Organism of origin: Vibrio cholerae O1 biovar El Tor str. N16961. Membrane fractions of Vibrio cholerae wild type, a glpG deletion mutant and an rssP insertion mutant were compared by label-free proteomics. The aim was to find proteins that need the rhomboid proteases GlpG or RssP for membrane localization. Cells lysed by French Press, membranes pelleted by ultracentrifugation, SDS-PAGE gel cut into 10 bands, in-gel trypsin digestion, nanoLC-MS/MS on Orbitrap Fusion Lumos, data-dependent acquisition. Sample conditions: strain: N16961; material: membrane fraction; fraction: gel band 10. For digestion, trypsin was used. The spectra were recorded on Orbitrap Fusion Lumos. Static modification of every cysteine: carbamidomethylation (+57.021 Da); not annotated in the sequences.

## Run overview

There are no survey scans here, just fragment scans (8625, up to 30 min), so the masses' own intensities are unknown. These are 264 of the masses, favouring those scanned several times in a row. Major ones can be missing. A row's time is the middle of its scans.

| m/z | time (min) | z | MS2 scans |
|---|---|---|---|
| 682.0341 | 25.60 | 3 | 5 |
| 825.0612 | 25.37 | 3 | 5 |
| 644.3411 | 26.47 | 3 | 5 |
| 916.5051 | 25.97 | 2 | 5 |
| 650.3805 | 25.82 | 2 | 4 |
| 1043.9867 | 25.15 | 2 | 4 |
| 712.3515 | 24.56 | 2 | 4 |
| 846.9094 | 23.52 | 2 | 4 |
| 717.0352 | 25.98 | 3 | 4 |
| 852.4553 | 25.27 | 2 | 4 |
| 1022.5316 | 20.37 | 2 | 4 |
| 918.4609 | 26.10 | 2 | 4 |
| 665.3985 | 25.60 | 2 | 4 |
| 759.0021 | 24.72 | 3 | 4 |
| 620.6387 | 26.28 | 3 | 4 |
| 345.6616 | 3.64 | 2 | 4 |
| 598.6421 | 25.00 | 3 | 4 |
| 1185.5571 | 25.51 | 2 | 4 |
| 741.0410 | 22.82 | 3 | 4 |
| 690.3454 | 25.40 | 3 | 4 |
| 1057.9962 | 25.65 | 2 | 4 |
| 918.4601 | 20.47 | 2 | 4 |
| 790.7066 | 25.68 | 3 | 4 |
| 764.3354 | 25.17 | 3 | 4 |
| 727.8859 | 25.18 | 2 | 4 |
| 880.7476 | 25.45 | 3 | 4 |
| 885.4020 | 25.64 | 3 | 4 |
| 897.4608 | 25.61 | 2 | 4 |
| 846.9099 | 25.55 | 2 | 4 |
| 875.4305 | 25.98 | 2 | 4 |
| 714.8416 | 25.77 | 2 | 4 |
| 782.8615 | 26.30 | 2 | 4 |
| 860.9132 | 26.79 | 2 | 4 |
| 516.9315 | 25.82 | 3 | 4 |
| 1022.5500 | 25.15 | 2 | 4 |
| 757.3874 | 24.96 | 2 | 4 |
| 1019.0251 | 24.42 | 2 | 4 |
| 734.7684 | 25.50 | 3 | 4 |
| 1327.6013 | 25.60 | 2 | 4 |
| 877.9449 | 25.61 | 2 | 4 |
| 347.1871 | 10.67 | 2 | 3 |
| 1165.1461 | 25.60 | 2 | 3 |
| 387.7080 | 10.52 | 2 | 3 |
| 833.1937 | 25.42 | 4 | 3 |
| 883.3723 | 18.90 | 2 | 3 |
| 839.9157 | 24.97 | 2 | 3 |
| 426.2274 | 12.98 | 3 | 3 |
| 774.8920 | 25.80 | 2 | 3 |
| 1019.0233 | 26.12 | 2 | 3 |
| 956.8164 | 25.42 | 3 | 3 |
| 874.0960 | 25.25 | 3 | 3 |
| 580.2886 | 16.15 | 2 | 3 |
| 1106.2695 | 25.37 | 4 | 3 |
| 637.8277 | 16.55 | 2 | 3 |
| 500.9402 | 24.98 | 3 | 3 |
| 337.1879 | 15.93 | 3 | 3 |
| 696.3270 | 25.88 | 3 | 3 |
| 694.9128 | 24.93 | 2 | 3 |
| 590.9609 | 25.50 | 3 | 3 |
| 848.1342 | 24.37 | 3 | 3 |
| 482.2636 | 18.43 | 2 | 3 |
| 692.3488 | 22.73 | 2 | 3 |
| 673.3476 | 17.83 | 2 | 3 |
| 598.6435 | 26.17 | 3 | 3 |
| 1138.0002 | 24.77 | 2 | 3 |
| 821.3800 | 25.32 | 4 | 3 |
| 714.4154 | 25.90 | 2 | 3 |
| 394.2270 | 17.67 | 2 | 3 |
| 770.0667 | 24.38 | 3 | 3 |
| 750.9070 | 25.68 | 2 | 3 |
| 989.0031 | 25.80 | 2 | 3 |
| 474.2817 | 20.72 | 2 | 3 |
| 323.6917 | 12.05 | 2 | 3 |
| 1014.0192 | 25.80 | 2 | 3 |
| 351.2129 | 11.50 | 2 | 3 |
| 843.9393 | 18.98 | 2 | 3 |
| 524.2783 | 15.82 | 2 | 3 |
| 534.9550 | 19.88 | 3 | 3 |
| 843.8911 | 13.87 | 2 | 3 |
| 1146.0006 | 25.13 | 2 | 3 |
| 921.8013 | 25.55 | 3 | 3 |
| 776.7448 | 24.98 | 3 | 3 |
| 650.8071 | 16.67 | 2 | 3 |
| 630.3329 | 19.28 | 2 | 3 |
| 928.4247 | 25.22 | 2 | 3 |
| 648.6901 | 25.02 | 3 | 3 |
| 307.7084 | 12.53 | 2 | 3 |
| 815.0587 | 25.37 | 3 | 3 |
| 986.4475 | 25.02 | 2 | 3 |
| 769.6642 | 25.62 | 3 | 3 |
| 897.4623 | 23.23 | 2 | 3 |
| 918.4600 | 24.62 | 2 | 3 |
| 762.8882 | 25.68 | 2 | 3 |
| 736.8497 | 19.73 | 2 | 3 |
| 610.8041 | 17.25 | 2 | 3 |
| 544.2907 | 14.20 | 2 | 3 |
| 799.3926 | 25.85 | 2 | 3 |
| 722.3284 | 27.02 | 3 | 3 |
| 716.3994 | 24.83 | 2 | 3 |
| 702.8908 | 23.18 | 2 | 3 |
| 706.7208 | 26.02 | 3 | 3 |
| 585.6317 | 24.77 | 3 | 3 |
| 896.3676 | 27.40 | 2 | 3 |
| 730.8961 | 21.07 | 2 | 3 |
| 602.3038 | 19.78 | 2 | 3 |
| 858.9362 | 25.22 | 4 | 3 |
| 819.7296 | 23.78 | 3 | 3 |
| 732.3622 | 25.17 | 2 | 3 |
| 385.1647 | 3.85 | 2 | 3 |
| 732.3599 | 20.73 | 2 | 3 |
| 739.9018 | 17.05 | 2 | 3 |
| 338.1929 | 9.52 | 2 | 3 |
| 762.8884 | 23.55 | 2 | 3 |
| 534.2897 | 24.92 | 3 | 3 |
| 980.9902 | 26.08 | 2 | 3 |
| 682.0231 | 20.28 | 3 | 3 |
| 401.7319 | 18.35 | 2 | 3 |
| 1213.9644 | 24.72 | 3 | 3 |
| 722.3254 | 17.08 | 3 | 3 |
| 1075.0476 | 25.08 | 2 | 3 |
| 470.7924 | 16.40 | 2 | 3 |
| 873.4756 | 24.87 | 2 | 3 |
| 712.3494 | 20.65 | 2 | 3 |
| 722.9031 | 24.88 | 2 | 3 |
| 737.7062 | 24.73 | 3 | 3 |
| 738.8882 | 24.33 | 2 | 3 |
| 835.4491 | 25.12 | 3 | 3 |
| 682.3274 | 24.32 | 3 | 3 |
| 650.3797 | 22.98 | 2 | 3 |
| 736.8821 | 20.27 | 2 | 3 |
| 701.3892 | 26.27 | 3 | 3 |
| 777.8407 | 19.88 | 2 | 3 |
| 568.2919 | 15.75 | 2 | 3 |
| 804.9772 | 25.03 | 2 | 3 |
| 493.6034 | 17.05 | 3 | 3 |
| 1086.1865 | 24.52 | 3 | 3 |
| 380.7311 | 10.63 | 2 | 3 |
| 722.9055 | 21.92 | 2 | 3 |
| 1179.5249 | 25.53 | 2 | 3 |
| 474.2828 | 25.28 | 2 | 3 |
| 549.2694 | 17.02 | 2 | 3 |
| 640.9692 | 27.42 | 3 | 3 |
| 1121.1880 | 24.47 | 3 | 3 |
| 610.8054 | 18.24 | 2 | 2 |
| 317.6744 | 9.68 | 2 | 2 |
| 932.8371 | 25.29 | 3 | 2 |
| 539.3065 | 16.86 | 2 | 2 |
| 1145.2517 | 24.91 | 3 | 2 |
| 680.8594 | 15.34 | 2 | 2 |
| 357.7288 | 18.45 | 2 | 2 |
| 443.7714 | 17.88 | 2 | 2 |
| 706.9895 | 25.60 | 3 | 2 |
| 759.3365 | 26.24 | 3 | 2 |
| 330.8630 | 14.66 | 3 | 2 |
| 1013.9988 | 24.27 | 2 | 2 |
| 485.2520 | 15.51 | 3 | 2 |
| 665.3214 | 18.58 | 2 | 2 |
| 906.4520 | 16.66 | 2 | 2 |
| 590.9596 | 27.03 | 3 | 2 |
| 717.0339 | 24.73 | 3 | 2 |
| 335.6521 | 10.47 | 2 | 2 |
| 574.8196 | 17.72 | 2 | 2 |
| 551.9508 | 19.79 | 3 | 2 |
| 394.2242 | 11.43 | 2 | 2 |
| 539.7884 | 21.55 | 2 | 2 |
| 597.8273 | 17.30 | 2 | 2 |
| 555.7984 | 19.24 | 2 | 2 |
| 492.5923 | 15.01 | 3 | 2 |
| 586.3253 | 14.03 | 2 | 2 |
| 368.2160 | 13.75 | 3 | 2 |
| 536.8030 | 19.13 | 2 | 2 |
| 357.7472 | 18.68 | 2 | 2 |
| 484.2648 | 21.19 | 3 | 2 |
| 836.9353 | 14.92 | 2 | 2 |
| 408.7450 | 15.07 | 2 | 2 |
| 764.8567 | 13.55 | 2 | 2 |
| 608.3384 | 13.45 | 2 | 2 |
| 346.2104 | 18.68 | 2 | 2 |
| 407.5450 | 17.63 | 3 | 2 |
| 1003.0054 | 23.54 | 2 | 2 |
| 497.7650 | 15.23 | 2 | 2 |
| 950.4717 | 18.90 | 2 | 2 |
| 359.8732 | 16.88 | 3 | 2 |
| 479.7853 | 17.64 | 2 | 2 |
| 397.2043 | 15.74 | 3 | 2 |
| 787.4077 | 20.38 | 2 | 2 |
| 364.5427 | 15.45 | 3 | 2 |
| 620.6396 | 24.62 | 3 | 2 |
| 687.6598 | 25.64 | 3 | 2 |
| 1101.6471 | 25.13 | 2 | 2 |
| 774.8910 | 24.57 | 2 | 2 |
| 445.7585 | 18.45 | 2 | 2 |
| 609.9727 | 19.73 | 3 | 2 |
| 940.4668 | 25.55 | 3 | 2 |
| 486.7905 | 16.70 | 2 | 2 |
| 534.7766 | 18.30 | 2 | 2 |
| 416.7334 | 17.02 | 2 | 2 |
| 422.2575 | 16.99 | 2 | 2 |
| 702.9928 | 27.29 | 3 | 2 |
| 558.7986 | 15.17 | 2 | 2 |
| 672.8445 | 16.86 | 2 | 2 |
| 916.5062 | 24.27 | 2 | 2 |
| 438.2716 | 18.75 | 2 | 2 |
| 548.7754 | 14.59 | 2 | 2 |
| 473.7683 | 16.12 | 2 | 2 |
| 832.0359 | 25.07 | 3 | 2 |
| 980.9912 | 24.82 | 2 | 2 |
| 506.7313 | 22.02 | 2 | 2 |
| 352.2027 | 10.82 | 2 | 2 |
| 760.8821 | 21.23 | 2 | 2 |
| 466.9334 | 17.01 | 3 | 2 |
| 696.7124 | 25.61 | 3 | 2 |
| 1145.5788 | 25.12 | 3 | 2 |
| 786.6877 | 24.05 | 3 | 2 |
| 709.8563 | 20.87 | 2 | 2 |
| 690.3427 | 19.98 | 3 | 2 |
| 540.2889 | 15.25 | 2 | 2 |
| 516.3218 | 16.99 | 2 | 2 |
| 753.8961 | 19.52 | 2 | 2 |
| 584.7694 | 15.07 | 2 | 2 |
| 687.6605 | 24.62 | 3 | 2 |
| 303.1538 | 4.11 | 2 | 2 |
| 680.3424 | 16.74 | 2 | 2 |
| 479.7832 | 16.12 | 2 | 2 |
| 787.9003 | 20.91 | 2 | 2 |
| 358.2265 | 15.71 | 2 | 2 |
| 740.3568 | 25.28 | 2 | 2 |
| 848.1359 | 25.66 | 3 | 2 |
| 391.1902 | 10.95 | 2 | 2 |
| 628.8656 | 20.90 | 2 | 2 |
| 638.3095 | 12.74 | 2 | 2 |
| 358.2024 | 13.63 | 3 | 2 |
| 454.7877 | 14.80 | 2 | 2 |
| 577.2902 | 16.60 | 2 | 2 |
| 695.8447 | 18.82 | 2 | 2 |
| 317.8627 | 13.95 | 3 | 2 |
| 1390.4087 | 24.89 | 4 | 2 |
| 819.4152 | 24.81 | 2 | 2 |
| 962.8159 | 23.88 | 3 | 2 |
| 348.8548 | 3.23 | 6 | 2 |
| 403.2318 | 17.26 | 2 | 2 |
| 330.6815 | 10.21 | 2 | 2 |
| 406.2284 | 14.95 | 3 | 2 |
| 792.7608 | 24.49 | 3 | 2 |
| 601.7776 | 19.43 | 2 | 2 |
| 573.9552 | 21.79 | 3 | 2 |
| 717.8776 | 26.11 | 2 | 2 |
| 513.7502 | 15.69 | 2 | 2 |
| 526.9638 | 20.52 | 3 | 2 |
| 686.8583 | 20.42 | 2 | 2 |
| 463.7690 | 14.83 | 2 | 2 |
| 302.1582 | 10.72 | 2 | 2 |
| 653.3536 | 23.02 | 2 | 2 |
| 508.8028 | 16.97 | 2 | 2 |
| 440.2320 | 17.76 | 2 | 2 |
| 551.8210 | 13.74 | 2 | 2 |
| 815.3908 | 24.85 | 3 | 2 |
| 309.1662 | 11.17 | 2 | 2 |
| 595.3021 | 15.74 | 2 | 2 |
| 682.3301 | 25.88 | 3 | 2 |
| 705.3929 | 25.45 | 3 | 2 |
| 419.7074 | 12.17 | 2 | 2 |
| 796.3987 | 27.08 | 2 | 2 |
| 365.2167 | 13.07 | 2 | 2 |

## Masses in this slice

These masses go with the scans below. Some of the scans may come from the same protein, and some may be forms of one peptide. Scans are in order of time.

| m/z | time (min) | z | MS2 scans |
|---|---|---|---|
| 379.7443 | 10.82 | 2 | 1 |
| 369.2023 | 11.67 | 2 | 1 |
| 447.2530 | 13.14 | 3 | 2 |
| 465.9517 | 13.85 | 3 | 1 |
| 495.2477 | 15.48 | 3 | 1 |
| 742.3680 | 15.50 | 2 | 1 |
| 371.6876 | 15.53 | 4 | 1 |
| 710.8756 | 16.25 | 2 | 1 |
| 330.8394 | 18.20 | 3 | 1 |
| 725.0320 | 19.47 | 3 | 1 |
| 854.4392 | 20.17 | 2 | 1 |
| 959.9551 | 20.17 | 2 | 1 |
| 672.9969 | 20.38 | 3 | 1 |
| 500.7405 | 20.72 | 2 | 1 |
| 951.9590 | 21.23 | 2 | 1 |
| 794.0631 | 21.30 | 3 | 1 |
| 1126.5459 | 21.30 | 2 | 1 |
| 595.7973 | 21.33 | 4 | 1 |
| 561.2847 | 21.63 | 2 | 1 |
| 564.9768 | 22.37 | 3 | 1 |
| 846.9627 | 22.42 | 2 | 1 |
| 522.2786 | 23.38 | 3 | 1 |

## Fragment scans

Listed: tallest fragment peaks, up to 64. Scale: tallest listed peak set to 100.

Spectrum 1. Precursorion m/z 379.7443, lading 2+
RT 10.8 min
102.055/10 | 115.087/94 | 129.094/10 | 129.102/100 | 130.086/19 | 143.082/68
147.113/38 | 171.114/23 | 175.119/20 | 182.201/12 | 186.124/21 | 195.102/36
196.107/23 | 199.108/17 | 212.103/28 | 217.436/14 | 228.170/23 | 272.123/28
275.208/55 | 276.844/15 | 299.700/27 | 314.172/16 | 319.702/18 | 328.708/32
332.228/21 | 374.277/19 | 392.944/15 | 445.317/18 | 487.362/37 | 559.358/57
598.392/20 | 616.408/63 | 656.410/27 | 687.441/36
Fragment ions:
147.113  y(1) +K
275.208  y(2) +K
374.277  y(3) +V
487.362  y(4) +L
616.408  y(5) +E
687.441  y(6) +A
143.082  b(2) +AA
272.123  b(3) +E
129.102  y(1)-18
130.086  y(1)-17
598.392  y(5)-18
299.700  y(5)-18^2
115.087  a(2)
228.170  internal-VK
314.172  internal-AEL
102.055  immonium E
Plausible peptides:
  AAELVKK	90%
Source protein: Large ribosomal subunit protein uL22 (rplV, Q9KNY9)
Another precursor seems to contribute: TPNLGKK [z=2] - b(2) 199.108, y(3) 332.228, y(4) 445.317, y(5) 559.358, y(6) 656.410

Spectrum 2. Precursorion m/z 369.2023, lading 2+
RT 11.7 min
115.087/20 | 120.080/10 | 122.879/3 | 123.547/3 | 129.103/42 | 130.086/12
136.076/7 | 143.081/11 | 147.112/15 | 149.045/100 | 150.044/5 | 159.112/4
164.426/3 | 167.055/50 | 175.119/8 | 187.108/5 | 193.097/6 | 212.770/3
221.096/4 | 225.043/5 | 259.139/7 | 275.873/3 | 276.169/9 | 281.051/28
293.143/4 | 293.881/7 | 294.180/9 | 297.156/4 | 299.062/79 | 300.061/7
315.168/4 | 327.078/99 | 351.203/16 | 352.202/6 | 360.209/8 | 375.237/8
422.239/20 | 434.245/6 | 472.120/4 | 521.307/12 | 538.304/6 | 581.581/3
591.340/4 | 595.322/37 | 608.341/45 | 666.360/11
Fragment ions:
175.119  y(1) +R
276.169  y(2) +T
375.237  y(3) +V
538.304  y(4) +Y
595.322  y(5) +G
666.360  y(6) +A
143.081  b(2) +AA
259.139  y(2)-17
115.087  a(2)
136.076  immonium Y
Plausible peptides:
  AAGYVTR	99%
Source protein: Small ribosomal subunit protein uS9 (rpsI, Q9KUF0)
Another precursor seems to contribute: KSVAGFK [z=2] - y(1) 147.112, y(2) 294.180, y(3) 351.203, y(4) 422.239, y(5) 521.307, y(6) 608.341

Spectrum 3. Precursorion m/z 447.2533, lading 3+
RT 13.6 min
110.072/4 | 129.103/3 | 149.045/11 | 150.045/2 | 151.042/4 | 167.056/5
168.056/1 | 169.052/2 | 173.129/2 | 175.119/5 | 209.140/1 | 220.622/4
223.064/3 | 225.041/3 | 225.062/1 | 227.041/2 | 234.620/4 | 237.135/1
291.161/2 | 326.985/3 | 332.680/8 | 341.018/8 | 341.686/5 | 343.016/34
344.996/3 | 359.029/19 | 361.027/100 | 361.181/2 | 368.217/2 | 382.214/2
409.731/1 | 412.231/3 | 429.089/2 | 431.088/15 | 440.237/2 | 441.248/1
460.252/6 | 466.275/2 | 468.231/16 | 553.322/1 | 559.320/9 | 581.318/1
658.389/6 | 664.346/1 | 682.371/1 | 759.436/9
Fragment ions:
175.119  y(1) +R
361.181  y(3) +AD
460.252  y(4) +V
559.320  y(5) +V
658.389  y(6) +V
759.436  y(7) +T
468.231  b(4)
234.620  b(4)^2
581.318  b(5) +I
291.161  b(5)^2
682.371  b(6) +T
341.686  b(6)^2
332.680  b(6)-18^2
382.214  b(7)-18^2
440.237  a(4)
553.322  a(5)
441.248  prec-18^3
110.072  immonium H
Plausible peptides:
  RSSHITVVVADR	99%
Source protein: Large ribosomal subunit protein uL22 (rplV, Q9KNY9)

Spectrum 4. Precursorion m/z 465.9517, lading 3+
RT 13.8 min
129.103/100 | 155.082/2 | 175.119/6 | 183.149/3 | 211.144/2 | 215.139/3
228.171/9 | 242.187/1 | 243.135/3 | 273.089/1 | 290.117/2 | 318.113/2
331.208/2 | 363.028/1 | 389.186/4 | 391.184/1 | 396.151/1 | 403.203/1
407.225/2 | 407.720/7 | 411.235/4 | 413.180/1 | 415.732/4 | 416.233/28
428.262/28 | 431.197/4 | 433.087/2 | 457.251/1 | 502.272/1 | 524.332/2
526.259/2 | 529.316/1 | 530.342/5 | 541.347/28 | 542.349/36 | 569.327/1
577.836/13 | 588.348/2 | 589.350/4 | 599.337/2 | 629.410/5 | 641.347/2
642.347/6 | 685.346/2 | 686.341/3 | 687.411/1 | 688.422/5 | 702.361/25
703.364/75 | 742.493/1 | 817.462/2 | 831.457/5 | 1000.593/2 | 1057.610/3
Fragment ions:
175.119  y(1) +R
530.342  y(4) +INK
629.410  y(5) +V
742.493  y(6) +I
1000.593  y(9) +SGN
1057.610  y(10) +G
577.836  y(11)^2 +P
242.187  b(2) +IK
569.327  y(11)-17^2
Plausible peptides:
  IKPGSGNIVINKR	90%
Source protein: Small ribosomal subunit protein uS9 (rpsI, Q9KUF0)

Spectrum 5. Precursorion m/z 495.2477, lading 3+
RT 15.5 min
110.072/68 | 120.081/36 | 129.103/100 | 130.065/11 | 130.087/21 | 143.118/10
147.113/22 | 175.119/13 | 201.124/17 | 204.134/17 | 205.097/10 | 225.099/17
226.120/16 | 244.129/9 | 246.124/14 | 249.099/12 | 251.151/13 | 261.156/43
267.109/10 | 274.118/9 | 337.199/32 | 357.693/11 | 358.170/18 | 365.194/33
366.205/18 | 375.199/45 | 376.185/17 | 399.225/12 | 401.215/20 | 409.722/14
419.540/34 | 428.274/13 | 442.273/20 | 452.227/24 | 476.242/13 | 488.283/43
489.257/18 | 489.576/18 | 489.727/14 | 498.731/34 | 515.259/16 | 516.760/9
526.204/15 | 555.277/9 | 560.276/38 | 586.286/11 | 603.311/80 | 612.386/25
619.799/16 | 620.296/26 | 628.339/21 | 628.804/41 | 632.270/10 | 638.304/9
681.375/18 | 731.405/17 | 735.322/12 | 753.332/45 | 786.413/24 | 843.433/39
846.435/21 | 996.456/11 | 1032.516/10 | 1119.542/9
Fragment ions:
147.113  y(1) +K
204.134  y(2) +G
261.156  y(3) +G
375.199  y(4) +N
488.283  y(5) +I
603.311  y(6) +D
731.405  y(7) +K
366.205  y(7)^2
846.435  y(8) +D
1032.516  y(9) +W
516.760  y(9)^2
1119.542  y(10) +S
560.276  y(10)^2
628.804  y(11)^2 +H
419.540  y(11)^3
476.242  y(13)^3 +GL
365.194  b(4)
452.227  b(5) +S
638.304  b(6) +W
753.332  b(7) +D
996.456  b(9) +KD
498.731  b(9)^2
555.277  b(10)^2 +I
129.103  y(1)-18
130.087  y(1)-17
244.129  y(3)-17
358.170  y(4)-17
586.286  y(6)-17
357.693  y(7)-17^2
619.799  y(11)-18^2
620.296  b(6)-18
735.322  b(7)-18
489.727  b(9)-18^2
337.199  a(4)
489.576  prec-17^3
225.099  internal-HS
246.124  internal-SW-28
251.151  internal-LH
274.118  internal-SW
526.204  internal-HSWD
110.072  immonium H
Plausible peptides:
  GGLHSWDKDINGGK	99%
Source protein: Outer membrane protein beta-barrel domain-containing protein (VC_1384, Q9KS75)

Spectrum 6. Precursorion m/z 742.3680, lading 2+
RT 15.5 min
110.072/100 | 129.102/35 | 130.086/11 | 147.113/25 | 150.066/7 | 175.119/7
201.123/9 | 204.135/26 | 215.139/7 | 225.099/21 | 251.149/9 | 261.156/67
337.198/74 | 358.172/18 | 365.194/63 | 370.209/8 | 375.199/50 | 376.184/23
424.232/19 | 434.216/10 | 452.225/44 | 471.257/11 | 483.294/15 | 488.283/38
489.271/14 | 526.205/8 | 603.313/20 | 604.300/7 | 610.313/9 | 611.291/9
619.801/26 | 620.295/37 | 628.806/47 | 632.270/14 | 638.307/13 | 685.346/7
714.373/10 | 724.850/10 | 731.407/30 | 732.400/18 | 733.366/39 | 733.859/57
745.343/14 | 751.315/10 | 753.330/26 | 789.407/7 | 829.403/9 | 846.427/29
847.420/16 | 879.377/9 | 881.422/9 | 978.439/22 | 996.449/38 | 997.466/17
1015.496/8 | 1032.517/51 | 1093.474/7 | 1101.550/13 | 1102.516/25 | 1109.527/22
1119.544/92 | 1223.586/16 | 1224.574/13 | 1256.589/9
Same neutral mass as scan 5, in a different charge state and at about the same time. The peaks in common include scan 5's y(4), y(5), y(6), y(7), y(8), y(9), y(10) and y(11)^2.
Fragment ions:
147.113  y(1) +K
204.135  y(2) +G
261.156  y(3) +G
375.199  y(4) +N
488.283  y(5) +I
603.313  y(6) +D
731.407  y(7) +K
846.427  y(8) +D
1032.517  y(9) +W
1119.544  y(10) +S
1256.589  y(11) +H
628.806  y(11)^2
685.346  y(12)^2 +L
365.194  b(4)
452.225  b(5) +S
638.307  b(6) +W
753.330  b(7) +D
881.422  b(8) +K
996.449  b(9) +D
1109.527  b(10) +I
1223.586  b(11) +N
129.102  y(1)-18
130.086  y(1)-17
358.172  y(4)-17
471.257  y(5)-17
714.373  y(7)-17
829.403  y(8)-17
1015.496  y(9)-17
1102.516  y(10)-17
619.801  y(11)-18^2
434.216  b(5)-18
620.295  b(6)-18
978.439  b(9)-18
337.198  a(4)
424.232  a(5)
610.313  a(6)
733.366  prec-18^2
733.859  prec-17^2
225.099  internal-HS
251.149  internal-LH
526.205  internal-HSWD
110.072  immonium H
Plausible peptides:
  GGLHSWDKDINGGK	99%
Source protein: Outer membrane protein beta-barrel domain-containing protein (VC_1384, Q9KS75)

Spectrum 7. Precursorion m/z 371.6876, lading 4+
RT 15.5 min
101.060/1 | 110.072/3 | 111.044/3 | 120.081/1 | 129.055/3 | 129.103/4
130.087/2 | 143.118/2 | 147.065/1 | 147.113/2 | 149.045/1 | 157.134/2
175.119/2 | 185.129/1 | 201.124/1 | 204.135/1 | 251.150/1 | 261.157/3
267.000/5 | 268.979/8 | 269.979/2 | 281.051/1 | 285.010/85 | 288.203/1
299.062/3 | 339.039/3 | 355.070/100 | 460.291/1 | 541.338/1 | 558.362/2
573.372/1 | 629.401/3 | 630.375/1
Same neutral mass as scan 5, at another charge and at about the same time. Shared peaks include scan 5's y(1), y(2) and y(3).
Fragment ions:
147.113  y(1) +K
204.135  y(2) +G
261.157  y(3) +G
129.103  y(1)-18
130.087  y(1)-17
110.072  immonium H
Plausible peptides:
  GGLHSWDKDINGGK	60%
  something else	40%
Source protein: Outer membrane protein beta-barrel domain-containing protein (VC_1384, Q9KS75), if the peptide is right

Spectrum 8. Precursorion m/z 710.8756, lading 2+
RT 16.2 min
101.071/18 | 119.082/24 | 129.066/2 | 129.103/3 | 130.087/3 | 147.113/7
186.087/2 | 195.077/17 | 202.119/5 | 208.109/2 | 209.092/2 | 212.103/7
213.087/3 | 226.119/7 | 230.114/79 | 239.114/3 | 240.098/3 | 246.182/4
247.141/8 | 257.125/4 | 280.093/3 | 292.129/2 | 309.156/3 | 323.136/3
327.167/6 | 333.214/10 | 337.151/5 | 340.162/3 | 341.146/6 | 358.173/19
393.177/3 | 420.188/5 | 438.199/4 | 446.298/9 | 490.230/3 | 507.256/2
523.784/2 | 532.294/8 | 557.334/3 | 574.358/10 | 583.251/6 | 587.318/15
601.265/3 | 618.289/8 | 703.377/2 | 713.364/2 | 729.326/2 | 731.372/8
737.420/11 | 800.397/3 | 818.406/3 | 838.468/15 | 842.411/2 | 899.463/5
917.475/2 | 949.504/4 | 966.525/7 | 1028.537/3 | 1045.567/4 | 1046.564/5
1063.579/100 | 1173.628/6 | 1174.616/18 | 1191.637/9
Fragment ions:
147.113  y(1) +K
246.182  y(2) +V
333.214  y(3) +S
446.298  y(4) +L
574.358  y(5) +Q
737.420  y(6) +Y
838.468  y(7) +T
966.525  y(8) +Q
1063.579  y(9) +P
532.294  y(9)^2
1191.637  y(10) +Q
230.114  b(2) +TQ
358.173  b(3) +Q
129.103  y(1)-18
130.087  y(1)-17
557.334  y(5)-17
949.504  y(8)-17
1045.567  y(9)-18
523.784  y(9)-17^2
1173.628  y(10)-18
1174.616  y(10)-17
587.318  y(10)-18^2
212.103  b(2)-18
213.087  b(2)-17
340.162  b(3)-18
341.146  b(3)-17
438.199  b(4)-17
202.119  a(2)
226.119  internal-QP
257.125  internal-QQ
292.129  internal-YQ
309.156  internal-PQT-18
327.167  internal-PQT
393.177  internal-QTY
490.230  internal-PQTY
618.289  internal-PQTYQ
731.372  internal-PQTYQL
101.071  immonium Q
1046.564  y(9)-18 M+1
Plausible peptides:
  TQQPQTYQLSVK	99%
Source protein: FixG-related protein (VC_0036, Q9KVV3)

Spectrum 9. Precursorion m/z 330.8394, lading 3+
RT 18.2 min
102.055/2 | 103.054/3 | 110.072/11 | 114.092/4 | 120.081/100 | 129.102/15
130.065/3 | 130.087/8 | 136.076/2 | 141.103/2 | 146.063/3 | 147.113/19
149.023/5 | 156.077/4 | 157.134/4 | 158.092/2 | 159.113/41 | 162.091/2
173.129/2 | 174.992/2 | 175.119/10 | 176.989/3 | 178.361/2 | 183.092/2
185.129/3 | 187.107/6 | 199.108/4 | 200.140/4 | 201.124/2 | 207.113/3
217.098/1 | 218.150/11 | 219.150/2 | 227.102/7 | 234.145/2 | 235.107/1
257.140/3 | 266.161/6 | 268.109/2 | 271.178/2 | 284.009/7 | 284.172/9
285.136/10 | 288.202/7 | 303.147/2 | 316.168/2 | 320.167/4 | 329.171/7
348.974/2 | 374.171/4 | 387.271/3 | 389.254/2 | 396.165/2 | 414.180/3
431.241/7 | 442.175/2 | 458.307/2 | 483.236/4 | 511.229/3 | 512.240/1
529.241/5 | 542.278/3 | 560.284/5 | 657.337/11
Fragment ions:
147.113  y(1) +K
284.172  y(2) +H
431.241  y(3) +F
560.284  y(4) +E
657.337  y(5) +P
329.171  y(5)^2
235.107  b(2) +FS
129.102  y(1)-18
130.087  y(1)-17
266.161  y(2)-18
542.278  y(4)-18
320.167  y(5)-18^2
217.098  b(2)-18
316.168  b(3)-18
207.113  a(2)
159.113  internal-SV-28
187.107  internal-SV
199.108  internal-PE-28
227.102  internal-PE
257.140  internal-FH-28
285.136  internal-FH
374.171  internal-PEF
396.165  internal-EFH-18
414.180  internal-EFH
511.229  internal-PEFH
102.055  immonium E
110.072  immonium H
120.081  immonium F
Plausible peptides:
  FSVPEFHK	99%
Source protein: Methyl-accepting chemotaxis protein (VC_A0008, Q9KNF6)

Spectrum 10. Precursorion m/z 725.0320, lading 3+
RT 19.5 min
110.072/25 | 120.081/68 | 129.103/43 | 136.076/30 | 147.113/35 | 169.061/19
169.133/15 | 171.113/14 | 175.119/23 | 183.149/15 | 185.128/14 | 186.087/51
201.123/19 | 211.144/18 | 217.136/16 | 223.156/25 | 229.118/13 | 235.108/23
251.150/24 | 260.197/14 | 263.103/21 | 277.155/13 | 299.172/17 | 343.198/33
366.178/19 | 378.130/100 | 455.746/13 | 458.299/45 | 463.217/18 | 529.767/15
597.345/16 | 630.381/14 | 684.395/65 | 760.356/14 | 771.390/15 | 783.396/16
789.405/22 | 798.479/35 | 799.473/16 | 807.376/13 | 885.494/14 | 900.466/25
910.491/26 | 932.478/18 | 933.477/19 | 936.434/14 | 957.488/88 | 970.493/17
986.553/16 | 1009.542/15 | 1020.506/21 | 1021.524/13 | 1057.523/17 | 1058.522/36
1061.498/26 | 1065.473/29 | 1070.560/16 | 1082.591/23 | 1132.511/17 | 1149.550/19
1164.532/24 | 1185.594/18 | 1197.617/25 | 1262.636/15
Fragment ions:
175.119  y(1) +R
807.376  y(7)
936.434  y(8) +E
1065.473  y(9) +E
1164.532  y(10) +V
760.356  y(13)^2 +QQV
597.345  b(5)
299.172  b(5)^2
910.491  b(8) +GQQ
455.746  b(8)^2
1009.542  b(9) +V
120.081  b(2)-17^2
Plausible peptides:
  RVNQVGQQVVEETNAMSQR	90%
Source protein: Methyl-accepting chemotaxis protein (VC_A0008, Q9KNF6)

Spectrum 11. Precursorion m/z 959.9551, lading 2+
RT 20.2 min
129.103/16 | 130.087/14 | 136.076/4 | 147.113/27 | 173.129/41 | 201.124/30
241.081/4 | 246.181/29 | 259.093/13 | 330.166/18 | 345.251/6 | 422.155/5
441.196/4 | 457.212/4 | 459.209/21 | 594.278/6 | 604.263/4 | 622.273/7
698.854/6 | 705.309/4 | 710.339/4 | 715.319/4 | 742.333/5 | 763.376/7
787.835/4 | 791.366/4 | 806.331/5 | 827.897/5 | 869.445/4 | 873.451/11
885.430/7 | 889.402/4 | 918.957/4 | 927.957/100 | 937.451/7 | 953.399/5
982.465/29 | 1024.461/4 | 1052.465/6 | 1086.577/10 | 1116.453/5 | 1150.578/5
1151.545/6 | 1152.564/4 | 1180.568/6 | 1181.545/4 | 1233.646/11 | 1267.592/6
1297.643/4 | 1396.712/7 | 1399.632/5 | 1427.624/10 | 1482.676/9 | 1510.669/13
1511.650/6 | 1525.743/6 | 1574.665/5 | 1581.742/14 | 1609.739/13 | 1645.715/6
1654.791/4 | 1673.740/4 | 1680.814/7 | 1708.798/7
Fragment ions:
147.113  y(1) +K
246.181  y(2) +V
345.251  y(3) +V
937.451  y(8)
1150.578  y(10) +GR
1297.643  y(11) +F
201.124  b(2) +SL
330.166  b(3) +E
459.209  b(4) +E
622.273  b(5) +Y
982.465  b(8) +FGR
1180.568  b(10) +PT
1267.592  b(11) +S
1427.624  b(12) +C
1574.665  b(13) +M(ox)
787.835  b(13)^2
1673.740  b(14) +V
129.103  y(1)-18
130.087  y(1)-17
873.451  y(8)-64
1086.577  y(10)-64
1233.646  y(11)-64
1396.712  y(12)-64
1525.743  y(13)-64
1654.791  y(14)-64
441.196  b(4)-18
604.263  b(5)-18
705.309  b(12)-18^2
1510.669  b(13)-64
1609.739  b(14)-64
1708.798  b(15)-64
173.129  a(2)
594.278  a(5)
1152.564  a(10)
1399.632  a(12)
927.957  prec-64^2
241.081  internal-EE-18
259.093  internal-EE
422.155  internal-EEY
136.076  immonium Y
Plausible peptides:
  SLEEYFGRPTSCM(ox)VVK	99%
Source protein: Small ribosomal subunit protein uS9 (rpsI, Q9KUF0)

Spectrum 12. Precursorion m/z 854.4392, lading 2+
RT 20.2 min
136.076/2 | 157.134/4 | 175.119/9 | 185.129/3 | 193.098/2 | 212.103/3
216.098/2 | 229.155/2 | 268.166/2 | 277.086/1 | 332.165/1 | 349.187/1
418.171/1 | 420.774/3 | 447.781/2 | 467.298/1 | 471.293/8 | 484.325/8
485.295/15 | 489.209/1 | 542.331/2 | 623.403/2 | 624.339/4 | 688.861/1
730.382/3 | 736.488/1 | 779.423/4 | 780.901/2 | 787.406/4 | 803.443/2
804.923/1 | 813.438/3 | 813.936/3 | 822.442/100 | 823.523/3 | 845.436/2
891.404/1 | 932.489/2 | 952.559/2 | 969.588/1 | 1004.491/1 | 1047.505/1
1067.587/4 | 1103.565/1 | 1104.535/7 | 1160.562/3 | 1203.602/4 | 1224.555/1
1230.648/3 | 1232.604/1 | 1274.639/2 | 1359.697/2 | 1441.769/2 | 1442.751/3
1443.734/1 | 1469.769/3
Fragment ions:
175.119  y(1) +R
484.325  y(4) +PVL
420.774  y(7)^2 +SLR
969.588  y(8) +E
485.295  y(8)^2
624.339  y(10)^2 +YD
688.861  y(11)^2 +E
185.129  b(2) +AL
332.165  b(3) +M(ox)
1224.555  b(10)
467.298  y(4)-17
623.403  y(5)-17
736.488  y(6)-17
823.523  y(7)-17
952.559  y(8)-17
1067.587  y(9)-17
1230.648  y(10)-17
1359.697  y(11)-17
268.166  b(3)-64
1160.562  b(10)-64
1469.769  b(13)-64
157.134  a(2)
822.442  prec-64^2
845.436  prec-18^2
136.076  immonium Y
Plausible peptides:
  ALM(ox)EYDESLRPVLR	99%
Source protein: Small ribosomal subunit protein uS9 (rpsI, Q9KUF0)
Another precursor seems to contribute: GYNTAVGDEGGFAPNLK [z=2] - y(4) 471.293, y(5) 542.331, y(8) 803.443, y(9) 932.489, y(10) 1047.505, y(11) 1104.535, y(12) 1203.602, y(13) 1274.639

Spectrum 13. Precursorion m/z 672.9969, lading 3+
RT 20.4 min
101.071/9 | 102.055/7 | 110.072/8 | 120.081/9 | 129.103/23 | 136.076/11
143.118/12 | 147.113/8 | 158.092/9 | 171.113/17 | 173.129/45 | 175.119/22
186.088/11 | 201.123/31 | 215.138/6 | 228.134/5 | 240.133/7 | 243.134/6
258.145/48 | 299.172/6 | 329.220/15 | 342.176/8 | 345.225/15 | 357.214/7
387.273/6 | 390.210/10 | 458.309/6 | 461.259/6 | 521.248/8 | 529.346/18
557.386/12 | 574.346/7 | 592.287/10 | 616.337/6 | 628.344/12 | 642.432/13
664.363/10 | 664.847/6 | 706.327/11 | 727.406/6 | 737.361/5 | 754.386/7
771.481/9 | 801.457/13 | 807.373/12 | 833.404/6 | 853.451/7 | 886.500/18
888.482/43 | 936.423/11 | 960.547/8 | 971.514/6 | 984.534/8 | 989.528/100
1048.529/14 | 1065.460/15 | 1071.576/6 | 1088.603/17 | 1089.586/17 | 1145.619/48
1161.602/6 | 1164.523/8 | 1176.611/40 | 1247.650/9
Relative to scan 10, this peptide measures about 156.11 Da lighter. Shared peaks include scan 10's y(1), y(7), y(8), y(9) and y(10). Shifted by that mass: scan 10's b(8) to 754.386 (b(7) here), b(9) to 853.451 (b(8) here).
Fragment ions:
175.119  y(1) +R
390.210  y(3) +SQ
521.248  y(4) +M
592.287  y(5) +A
706.327  y(6) +N
807.373  y(7) +T
936.423  y(8) +E
1065.460  y(9) +E
1164.523  y(10) +V
342.176  b(3) +VNQ
754.386  b(7)
853.451  b(8) +V
158.092  y(1)-17
737.361  b(7)-17
101.071  immonium Q
102.055  immonium E
Plausible peptides:
  VNQVGQQVVEETNAMSQR	99%
Source protein: Methyl-accepting chemotaxis protein (VC_A0008, Q9KNF6)

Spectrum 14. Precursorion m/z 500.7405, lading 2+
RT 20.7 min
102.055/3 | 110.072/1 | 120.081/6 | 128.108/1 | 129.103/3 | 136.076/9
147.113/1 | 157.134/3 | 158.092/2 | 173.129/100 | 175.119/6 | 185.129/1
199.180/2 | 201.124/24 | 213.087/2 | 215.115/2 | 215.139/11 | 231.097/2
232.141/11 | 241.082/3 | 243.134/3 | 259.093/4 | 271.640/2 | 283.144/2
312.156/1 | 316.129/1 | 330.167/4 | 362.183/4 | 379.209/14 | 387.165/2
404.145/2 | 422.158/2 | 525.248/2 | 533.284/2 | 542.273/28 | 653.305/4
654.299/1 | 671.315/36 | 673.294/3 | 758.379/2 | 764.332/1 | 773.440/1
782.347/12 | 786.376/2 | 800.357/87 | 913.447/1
Compared with scan 11, the neutral mass is about 918.43 Da lighter. The peaks in common include that scan's b(2) and b(3). Shifted by that mass: that scan's y(11) to 379.209 (y(3) here).
Fragment ions:
175.119  y(1) +R
232.141  y(2) +G
379.209  y(3) +F
542.273  y(4) +Y
271.640  y(4)^2
671.315  y(5) +E
800.357  y(6) +E
913.447  y(7) +L
201.124  b(2) +SL
330.167  b(3) +E
158.092  y(1)-17
215.115  y(2)-17
362.183  y(3)-17
525.248  y(4)-17
653.305  y(5)-18
782.347  y(6)-18
312.156  b(3)-18
173.129  a(2)
215.139  internal-LE-28
231.097  internal-EE-28
241.082  internal-EE-18
243.134  internal-LE
259.093  internal-EE
404.145  internal-EEY-18
422.158  internal-EEY
102.055  immonium E
120.081  immonium F
136.076  immonium Y
Plausible peptides:
  SLEEYFGR	99%
Source protein: Small ribosomal subunit protein uS9 (rpsI, Q9KUF0)

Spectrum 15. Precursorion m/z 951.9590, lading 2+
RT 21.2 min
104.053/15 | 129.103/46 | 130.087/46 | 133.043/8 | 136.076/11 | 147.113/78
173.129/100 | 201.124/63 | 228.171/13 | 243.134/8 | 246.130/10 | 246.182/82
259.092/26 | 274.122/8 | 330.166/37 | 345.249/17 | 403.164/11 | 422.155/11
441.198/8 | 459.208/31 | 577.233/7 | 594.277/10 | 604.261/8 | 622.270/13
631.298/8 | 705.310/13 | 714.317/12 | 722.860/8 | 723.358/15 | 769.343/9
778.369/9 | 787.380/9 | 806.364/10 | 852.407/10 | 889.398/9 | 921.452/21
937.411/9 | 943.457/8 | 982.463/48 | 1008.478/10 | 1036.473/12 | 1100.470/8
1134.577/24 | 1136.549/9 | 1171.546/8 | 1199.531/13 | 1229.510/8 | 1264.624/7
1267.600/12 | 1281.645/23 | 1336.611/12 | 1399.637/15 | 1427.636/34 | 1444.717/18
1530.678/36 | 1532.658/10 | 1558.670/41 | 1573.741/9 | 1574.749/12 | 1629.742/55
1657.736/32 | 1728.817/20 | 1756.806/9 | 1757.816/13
Against scan 11, this peptide measures about 15.99 Da lighter. Recurring here: that scan's b(4), b(5), b(8), b(11), b(12), y(1), y(2) and y(3). Shifted by that mass: scan 11's b(13) to 1558.670, b(14) to 1657.736, y(8) to 921.452, y(10) to 1134.577, y(11) to 1281.645.
Fragment ions:
147.113  y(1) +K
246.182  y(2) +V
345.249  y(3) +V
723.358  y(6) +SCM
921.452  y(8) +PT
1134.577  y(10) +GR
1281.645  y(11) +F
1444.717  y(12) +Y
722.860  y(12)^2
1573.741  y(13) +E
787.380  y(13)^2
201.124  b(2) +SL
330.166  b(3) +E
459.208  b(4) +E
622.270  b(5) +Y
769.343  b(6) +F
982.463  b(8) +GR
1267.600  b(11) +PTS
1427.636  b(12) +C
714.317  b(12)^2
1558.670  b(13) +M
1657.736  b(14) +V
1756.806  b(15) +V
129.103  y(1)-18
130.087  y(1)-17
228.171  y(2)-18
1264.624  y(11)-17
778.369  y(13)-18^2
441.198  b(4)-18
604.261  b(5)-18
705.310  b(12)-18^2
173.129  a(2)
594.277  a(5)
1399.637  a(12)
1530.678  a(13)
1629.742  a(14)
1728.817  a(15)
243.134  internal-LE
259.092  internal-EE
422.155  internal-EEY
104.053  immonium M
133.043  immonium C(cam)
136.076  immonium Y
1574.749  y(13) M+1
1757.816  b(15) M+1
Plausible peptides:
  SLEEYFGRPTSCMVVK	99%
Source protein: Small ribosomal subunit protein uS9 (rpsI, Q9KUF0)

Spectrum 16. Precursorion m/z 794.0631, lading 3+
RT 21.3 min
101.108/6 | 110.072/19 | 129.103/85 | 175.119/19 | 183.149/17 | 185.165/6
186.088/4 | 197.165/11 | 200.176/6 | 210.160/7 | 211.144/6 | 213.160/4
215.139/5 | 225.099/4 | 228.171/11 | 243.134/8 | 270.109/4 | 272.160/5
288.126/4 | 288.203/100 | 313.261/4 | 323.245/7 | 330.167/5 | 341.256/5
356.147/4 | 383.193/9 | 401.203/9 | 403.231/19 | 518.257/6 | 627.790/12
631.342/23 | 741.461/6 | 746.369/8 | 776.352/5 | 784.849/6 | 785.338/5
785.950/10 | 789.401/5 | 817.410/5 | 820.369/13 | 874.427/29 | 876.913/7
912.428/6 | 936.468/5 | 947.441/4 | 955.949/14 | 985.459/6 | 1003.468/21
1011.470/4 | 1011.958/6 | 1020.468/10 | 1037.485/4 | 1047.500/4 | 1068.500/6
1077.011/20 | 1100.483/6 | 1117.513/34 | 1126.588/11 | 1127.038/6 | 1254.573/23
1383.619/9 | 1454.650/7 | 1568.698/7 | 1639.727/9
Fragment ions:
175.119  y(1) +R
288.203  y(2) +L
403.231  y(3) +D
518.257  y(4) +D
631.342  y(5) +I
746.369  y(6) +D
817.410  y(7) +A
874.427  y(8) +G
1003.468  y(9) +E
1117.513  y(10) +N
1254.573  y(11) +H
627.790  y(11)^2
1383.619  y(12) +E
1454.650  y(13) +A
1568.698  y(14) +N
784.849  y(14)^2
1639.727  y(15) +A
820.369  y(15)^2
876.913  y(16)^2 +I
912.428  y(17)^2 +A
955.949  y(18)^2 +S
1020.468  y(19)^2 +E
1077.011  y(20)^2 +L
228.171  b(2) +KV
341.256  b(3) +L
985.459  y(9)-18
1100.483  y(10)-17
947.441  y(18)-17^2
1011.470  y(19)-18^2
1011.958  y(19)-17^2
1068.500  y(20)-17^2
210.160  b(2)-18
211.144  b(2)-17
323.245  b(3)-18
101.108  a(1)
200.176  a(2)
313.261  a(3)
185.165  internal-VL-28
186.088  internal-AN
213.160  internal-VL
215.139  internal-LE-28
243.134  internal-LE
272.160  internal-SAI
330.167  internal-LES
401.203  internal-LESA
110.072  immonium H
Plausible peptides:
  KVLESAIANAEHNEGADIDDLR	99%
Source protein: Large ribosomal subunit protein uL22 (rplV, Q9KNY9)

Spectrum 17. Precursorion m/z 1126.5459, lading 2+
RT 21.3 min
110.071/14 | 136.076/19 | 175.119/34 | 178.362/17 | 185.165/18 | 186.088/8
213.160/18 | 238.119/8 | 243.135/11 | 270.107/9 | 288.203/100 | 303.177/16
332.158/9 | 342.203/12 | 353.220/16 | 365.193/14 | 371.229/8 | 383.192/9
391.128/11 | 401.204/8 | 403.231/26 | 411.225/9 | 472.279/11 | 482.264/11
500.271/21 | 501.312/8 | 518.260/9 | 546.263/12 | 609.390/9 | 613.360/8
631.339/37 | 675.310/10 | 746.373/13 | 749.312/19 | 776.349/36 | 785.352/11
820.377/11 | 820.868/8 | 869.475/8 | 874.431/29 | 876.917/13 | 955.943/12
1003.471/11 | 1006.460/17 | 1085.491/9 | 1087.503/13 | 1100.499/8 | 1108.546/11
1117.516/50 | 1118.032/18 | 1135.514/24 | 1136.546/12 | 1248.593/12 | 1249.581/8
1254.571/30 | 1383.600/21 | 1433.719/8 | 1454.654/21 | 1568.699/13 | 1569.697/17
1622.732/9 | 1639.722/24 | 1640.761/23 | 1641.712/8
Compared with scan 16, the neutral mass is about 128.09 Da lighter. The peaks in common include that scan's y(11), y(12), y(13), y(14), y(15), y(15)^2, y(16)^2 and y(18)^2. Moved by the same mass: that scan's b(3) to 213.160 (b(2) here).
Fragment ions:
175.119  y(1) +R
288.203  y(2) +L
403.231  y(3) +D
518.260  y(4) +D
631.339  y(5) +I
746.373  y(6) +D
874.431  y(8) +GA
1003.471  y(9) +E
1117.516  y(10) +N
1254.571  y(11) +H
1383.600  y(12) +E
1454.654  y(13) +A
1568.699  y(14) +N
1639.722  y(15) +A
820.377  y(15)^2
876.917  y(16)^2 +I
955.943  y(18)^2 +SA
213.160  b(2) +VL
342.203  b(3) +E
500.271  b(5) +SA
613.360  b(6) +I
869.475  b(9) +ANA
1100.499  y(10)-17
776.349  y(14)-17^2
1622.732  y(15)-17
411.225  b(4)-18
482.264  b(5)-18
185.165  a(2)
472.279  a(5)
1118.032  prec-17^2
186.088  internal-AN
243.135  internal-LE
401.204  internal-LESA
110.071  immonium H
1569.697  y(14) M+1
Plausible peptides:
  VLESAIANAEHNEGADIDDLR	99%
Source protein: Large ribosomal subunit protein uL22 (rplV, Q9KNY9)

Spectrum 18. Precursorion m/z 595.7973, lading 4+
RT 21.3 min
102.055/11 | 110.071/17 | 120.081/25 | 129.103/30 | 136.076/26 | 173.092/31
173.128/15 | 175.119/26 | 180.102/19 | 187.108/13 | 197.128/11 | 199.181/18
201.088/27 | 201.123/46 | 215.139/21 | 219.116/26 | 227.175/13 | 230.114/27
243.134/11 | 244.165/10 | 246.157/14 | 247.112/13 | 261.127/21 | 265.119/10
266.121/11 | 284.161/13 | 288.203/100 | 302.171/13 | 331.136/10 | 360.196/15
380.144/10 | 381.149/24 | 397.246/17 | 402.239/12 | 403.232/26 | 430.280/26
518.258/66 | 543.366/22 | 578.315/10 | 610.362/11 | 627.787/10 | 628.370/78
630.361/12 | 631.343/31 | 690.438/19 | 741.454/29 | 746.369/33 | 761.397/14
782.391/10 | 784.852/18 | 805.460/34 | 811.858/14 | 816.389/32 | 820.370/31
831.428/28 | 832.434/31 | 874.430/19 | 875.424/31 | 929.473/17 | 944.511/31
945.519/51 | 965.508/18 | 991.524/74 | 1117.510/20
The same neutral mass as scan 16, at another charge and at about the same time. Recurring here: scan 16's y(4), y(5), y(6), y(8), y(10), y(11)^2, y(14)^2 and y(15)^2.
Fragment ions:
175.119  y(1) +R
288.203  y(2) +L
403.232  y(3) +D
518.258  y(4) +D
631.343  y(5) +I
746.369  y(6) +D
874.430  y(8) +GA
1117.510  y(10) +NE
627.787  y(11)^2 +H
784.852  y(14)^2 +NAE
820.370  y(15)^2 +A
628.370  b(6)
741.454  b(7) +I
782.391  b(15)^2
875.424  b(17)^2 +AD
811.858  y(15)-17^2
610.362  b(6)-18
102.055  immonium E
110.071  immonium H
Plausible peptides:
  KVLESAIANAEHNEGADIDDLR	99%
Source protein: Large ribosomal subunit protein uL22 (rplV, Q9KNY9)

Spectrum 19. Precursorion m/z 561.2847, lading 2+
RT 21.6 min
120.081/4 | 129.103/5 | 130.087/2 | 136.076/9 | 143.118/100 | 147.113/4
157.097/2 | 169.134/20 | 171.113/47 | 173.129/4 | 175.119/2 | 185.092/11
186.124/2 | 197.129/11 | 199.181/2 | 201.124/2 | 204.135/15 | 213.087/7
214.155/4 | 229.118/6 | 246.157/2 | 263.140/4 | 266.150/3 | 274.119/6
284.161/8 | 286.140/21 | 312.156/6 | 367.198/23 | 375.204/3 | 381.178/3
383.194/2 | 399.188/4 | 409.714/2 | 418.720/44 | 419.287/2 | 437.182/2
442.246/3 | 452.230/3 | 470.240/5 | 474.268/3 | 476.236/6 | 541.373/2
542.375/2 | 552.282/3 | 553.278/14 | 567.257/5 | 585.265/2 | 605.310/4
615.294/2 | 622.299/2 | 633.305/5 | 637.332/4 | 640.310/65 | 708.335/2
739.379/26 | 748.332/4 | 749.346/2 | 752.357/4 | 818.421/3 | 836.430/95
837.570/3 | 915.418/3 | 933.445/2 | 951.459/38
Fragment ions:
147.113  y(1) +K
204.135  y(2) +G
367.198  y(3) +Y
553.278  y(4) +W
640.310  y(5) +S
739.379  y(6) +V
836.430  y(7) +P
418.720  y(7)^2
951.459  y(8) +D
476.236  y(8)^2
171.113  b(2) +GL
286.140  b(3) +D
383.194  b(4) +P
129.103  y(1)-18
130.087  y(1)-17
186.124  y(2)-18
622.299  y(5)-18
818.421  y(7)-18
409.714  y(7)-18^2
933.445  y(8)-18
143.118  a(2)
552.282  prec-18^2
169.134  internal-PV-28
185.092  internal-DP-28
197.129  internal-PV
201.124  internal-LD-28
213.087  internal-DP
229.118  internal-LD
266.150  internal-PVS-18
274.119  internal-SW
284.161  internal-PVS
312.156  internal-DPV
399.188  internal-DPVS
437.182  internal-SWY
470.240  internal-PVSW
633.305  internal-PVSWY
136.076  immonium Y
Plausible peptides:
  GLDPVSWYGK	99%
Source protein: FixG-related protein (VC_0036, Q9KVV3)

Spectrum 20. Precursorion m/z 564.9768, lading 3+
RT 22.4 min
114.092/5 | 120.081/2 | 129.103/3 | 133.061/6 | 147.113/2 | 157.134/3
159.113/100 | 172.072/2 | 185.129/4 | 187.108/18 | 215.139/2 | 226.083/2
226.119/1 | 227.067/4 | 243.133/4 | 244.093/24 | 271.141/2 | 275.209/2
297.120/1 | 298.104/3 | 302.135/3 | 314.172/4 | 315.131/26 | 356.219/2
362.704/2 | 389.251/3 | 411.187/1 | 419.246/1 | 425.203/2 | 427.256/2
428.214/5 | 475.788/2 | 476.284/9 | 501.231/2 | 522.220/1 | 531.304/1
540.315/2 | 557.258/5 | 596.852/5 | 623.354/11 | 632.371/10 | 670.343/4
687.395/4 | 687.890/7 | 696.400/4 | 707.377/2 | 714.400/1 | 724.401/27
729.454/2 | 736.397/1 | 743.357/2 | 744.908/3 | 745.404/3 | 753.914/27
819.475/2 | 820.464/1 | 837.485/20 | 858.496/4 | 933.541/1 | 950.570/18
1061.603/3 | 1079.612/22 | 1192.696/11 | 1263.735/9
Fragment ions:
147.113  y(1) +K
275.209  y(2) +K
389.251  y(3) +N
476.284  y(4) +S
623.354  y(5) +F
724.401  y(6) +T
362.704  y(6)^2
837.485  y(7) +L
419.246  y(7)^2
950.570  y(8) +L
475.788  y(8)^2
1079.612  y(9) +E
540.315  y(9)^2
1192.696  y(10) +L
596.852  y(10)^2
1263.735  y(11) +A
632.371  y(11)^2
696.400  y(12)^2 +Q
753.914  y(13)^2 +D
187.108  b(2) +SV
302.135  b(3) +D
501.231  b(5) +QA
743.357  b(7) +LE
129.103  y(1)-18
707.377  y(6)-17
819.475  y(7)-18
820.464  y(7)-17
933.541  y(8)-17
1061.603  y(9)-18
531.304  y(9)-18^2
687.395  y(12)-18^2
687.890  y(12)-17^2
744.908  y(13)-18^2
745.404  y(13)-17^2
159.113  a(2)
157.134  internal-AL-28
185.129  internal-AL
215.139  internal-LT
243.133  internal-LE
244.093  internal-DQ
314.172  internal-ALE
315.131  internal-DQA
356.219  internal-LEL
427.256  internal-ALEL
428.214  internal-DQAL
120.081  immonium F
Plausible peptides:
  SVDQALELLTFSNKK	99%
Source protein: Large ribosomal subunit protein uL22 (rplV, Q9KNY9)

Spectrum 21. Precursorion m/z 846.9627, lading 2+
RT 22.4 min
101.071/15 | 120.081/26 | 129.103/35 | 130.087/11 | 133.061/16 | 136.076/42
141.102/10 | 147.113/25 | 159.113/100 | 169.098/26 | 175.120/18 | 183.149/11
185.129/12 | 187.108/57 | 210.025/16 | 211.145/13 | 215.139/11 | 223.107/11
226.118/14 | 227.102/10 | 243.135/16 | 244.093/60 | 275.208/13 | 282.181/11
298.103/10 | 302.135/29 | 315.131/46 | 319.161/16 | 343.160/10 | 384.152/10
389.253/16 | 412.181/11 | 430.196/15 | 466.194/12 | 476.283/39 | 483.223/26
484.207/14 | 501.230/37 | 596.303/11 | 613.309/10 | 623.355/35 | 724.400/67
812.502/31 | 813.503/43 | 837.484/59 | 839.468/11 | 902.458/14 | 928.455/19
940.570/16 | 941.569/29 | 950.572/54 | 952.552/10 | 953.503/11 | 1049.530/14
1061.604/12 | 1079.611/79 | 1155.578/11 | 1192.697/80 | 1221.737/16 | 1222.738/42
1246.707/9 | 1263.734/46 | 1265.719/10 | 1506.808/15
Same neutral mass as scan 20, at another charge and at about the same time. The peaks in common include scan 20's y(4), y(5), y(6), y(7), y(8), y(9), y(10) and y(11).
Fragment ions:
147.113  y(1) +K
275.208  y(2) +K
389.253  y(3) +N
476.283  y(4) +S
623.355  y(5) +F
724.400  y(6) +T
837.484  y(7) +L
950.572  y(8) +L
1079.611  y(9) +E
1192.697  y(10) +L
1263.734  y(11) +A
1506.808  y(13) +DQ
187.108  b(2) +SV
302.135  b(3) +D
430.196  b(4) +Q
501.230  b(5) +A
129.103  y(1)-18
130.087  y(1)-17
1061.604  y(9)-18
1246.707  y(11)-17
169.098  b(2)-18
412.181  b(4)-18
483.223  b(5)-18
484.207  b(5)-17
596.303  b(6)-18
159.113  a(2)
185.129  internal-AL
215.139  internal-LT
243.135  internal-LE
244.093  internal-DQ
315.131  internal-DQA
343.160  internal-VDQ
101.071  immonium Q
120.081  immonium F
Plausible peptides:
  SVDQALELLTFSNKK	99%
Source protein: Large ribosomal subunit protein uL22 (rplV, Q9KNY9)

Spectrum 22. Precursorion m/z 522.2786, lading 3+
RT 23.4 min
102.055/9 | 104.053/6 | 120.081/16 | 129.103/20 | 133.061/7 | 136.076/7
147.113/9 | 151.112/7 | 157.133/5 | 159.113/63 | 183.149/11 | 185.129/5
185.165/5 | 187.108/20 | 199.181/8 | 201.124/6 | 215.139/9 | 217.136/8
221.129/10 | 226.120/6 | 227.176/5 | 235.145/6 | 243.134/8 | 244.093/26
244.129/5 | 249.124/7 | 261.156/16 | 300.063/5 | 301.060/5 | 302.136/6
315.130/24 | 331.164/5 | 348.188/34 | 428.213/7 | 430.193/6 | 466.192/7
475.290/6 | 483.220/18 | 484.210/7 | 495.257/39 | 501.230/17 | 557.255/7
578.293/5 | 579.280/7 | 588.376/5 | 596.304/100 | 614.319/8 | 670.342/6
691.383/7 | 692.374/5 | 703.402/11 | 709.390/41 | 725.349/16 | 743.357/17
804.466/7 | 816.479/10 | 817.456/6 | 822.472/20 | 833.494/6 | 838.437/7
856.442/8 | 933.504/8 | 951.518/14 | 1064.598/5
Relative to scan 20, this peptide measures about 128.09 Da lighter. Shared peaks include that scan's b(2), b(3), b(5), b(7) and y(1). Shifted by that mass: that scan's y(3) to 261.156 (y(2) here), y(4) to 348.188 (y(3) here), y(5) to 495.257 (y(4) here), y(6) to 596.304 (y(5) here), y(7) to 709.390 (y(6) here).
Fragment ions:
147.113  y(1) +K
261.156  y(2) +N
348.188  y(3) +S
495.257  y(4) +F
596.304  y(5) +T
709.390  y(6) +L
822.472  y(7) +L
951.518  y(8) +E
1064.598  y(9) +L
187.108  b(2) +SV
302.136  b(3) +D
430.193  b(4) +Q
501.230  b(5) +A
614.319  b(6) +L
743.357  b(7) +E
856.442  b(8) +L
129.103  y(1)-18
244.129  y(2)-17
331.164  y(3)-17
578.293  y(5)-18
579.280  y(5)-17
691.383  y(6)-18
804.466  y(7)-18
933.504  y(8)-18
483.220  b(5)-18
725.349  b(7)-18
838.437  b(8)-18
159.113  a(2)
157.133  internal-AL-28
185.129  internal-AL
199.181  internal-LL-28
215.139  internal-LT
221.129  internal-TF-28
227.176  internal-LL
243.134  internal-LE
244.093  internal-DQ
249.124  internal-TF
315.130  internal-DQA
428.213  internal-DQAL
475.290  internal-LLTF
102.055  immonium E
120.081  immonium F
Plausible peptides:
  SVDQALELLTFSNK	99%
Source protein: Large ribosomal subunit protein uL22 (rplV, Q9KNY9)

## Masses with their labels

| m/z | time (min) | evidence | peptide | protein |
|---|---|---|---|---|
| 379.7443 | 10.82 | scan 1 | AAELVKK | rplV |
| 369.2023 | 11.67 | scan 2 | AAGYVTR | rpsI |
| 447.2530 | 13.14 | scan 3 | RSSHITVVVADR | rplV |
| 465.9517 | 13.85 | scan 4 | IKPGSGNIVINKR | rpsI |
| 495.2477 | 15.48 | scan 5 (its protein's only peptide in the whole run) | GGLHSWDKDINGGK | Outer membrane protein beta-barrel domain-containing protein (Q9KS75) (rests on one peptide) |
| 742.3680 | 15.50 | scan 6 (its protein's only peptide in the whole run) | GGLHSWDKDINGGK | Outer membrane protein beta-barrel domain-containing protein (Q9KS75) (rests on one peptide) |
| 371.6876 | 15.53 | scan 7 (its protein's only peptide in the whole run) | GGLHSWDKDINGGK (uncertain) | Outer membrane protein beta-barrel domain-containing protein (Q9KS75), if the peptide is right (rests on one peptide) |
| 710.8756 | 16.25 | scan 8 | TQQPQTYQLSVK | FixG-related protein (Q9KVV3) |
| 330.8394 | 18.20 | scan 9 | FSVPEFHK | Methyl-accepting chemotaxis protein (Q9KNF6) |
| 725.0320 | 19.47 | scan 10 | RVNQVGQQVVEETNAMSQR | Methyl-accepting chemotaxis protein (Q9KNF6) |
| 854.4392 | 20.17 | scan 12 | ALM(ox)EYDESLRPVLR | rpsI |
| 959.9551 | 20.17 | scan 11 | SLEEYFGRPTSCM(ox)VVK | rpsI |
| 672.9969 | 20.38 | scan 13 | VNQVGQQVVEETNAMSQR | Methyl-accepting chemotaxis protein (Q9KNF6) |
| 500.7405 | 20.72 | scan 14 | SLEEYFGR | rpsI |
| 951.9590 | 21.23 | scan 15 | SLEEYFGRPTSCMVVK | rpsI |
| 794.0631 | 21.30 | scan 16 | KVLESAIANAEHNEGADIDDLR | rplV |
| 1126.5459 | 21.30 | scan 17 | VLESAIANAEHNEGADIDDLR | rplV |
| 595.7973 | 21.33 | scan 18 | KVLESAIANAEHNEGADIDDLR | rplV |
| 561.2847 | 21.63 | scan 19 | GLDPVSWYGK | FixG-related protein (Q9KVV3) |
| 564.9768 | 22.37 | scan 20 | SVDQALELLTFSNKK | rplV |
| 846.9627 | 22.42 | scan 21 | SVDQALELLTFSNKK | rplV |
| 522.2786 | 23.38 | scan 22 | SVDQALELLTFSNK | rplV |

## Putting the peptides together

- Scans 1, 3, 16, 17, 18, 20, 21 and 22: 6 peptides of Large ribosomal subunit protein uL22 (rplV, Q9KNY9). These scans cover residues 28-70 and 99-110 of its 110 residues.
- Scans 2, 4, 11, 12, 14 and 15: 5 peptides of Small ribosomal subunit protein uS9 (rpsI, Q9KUF0). These scans cover residues 21-49 and 86-106 of its 130 residues.
- Scans 8 and 19: 2 peptides of FixG-related protein (VC_0036, Q9KVV3). These scans cover residues 420-441 of its 495 residues.
- Scans 9, 10 and 13: 3 peptides of Methyl-accepting chemotaxis protein (VC_A0008, Q9KNF6). These scans cover residues 252-259 and 277-295 of its 553 residues.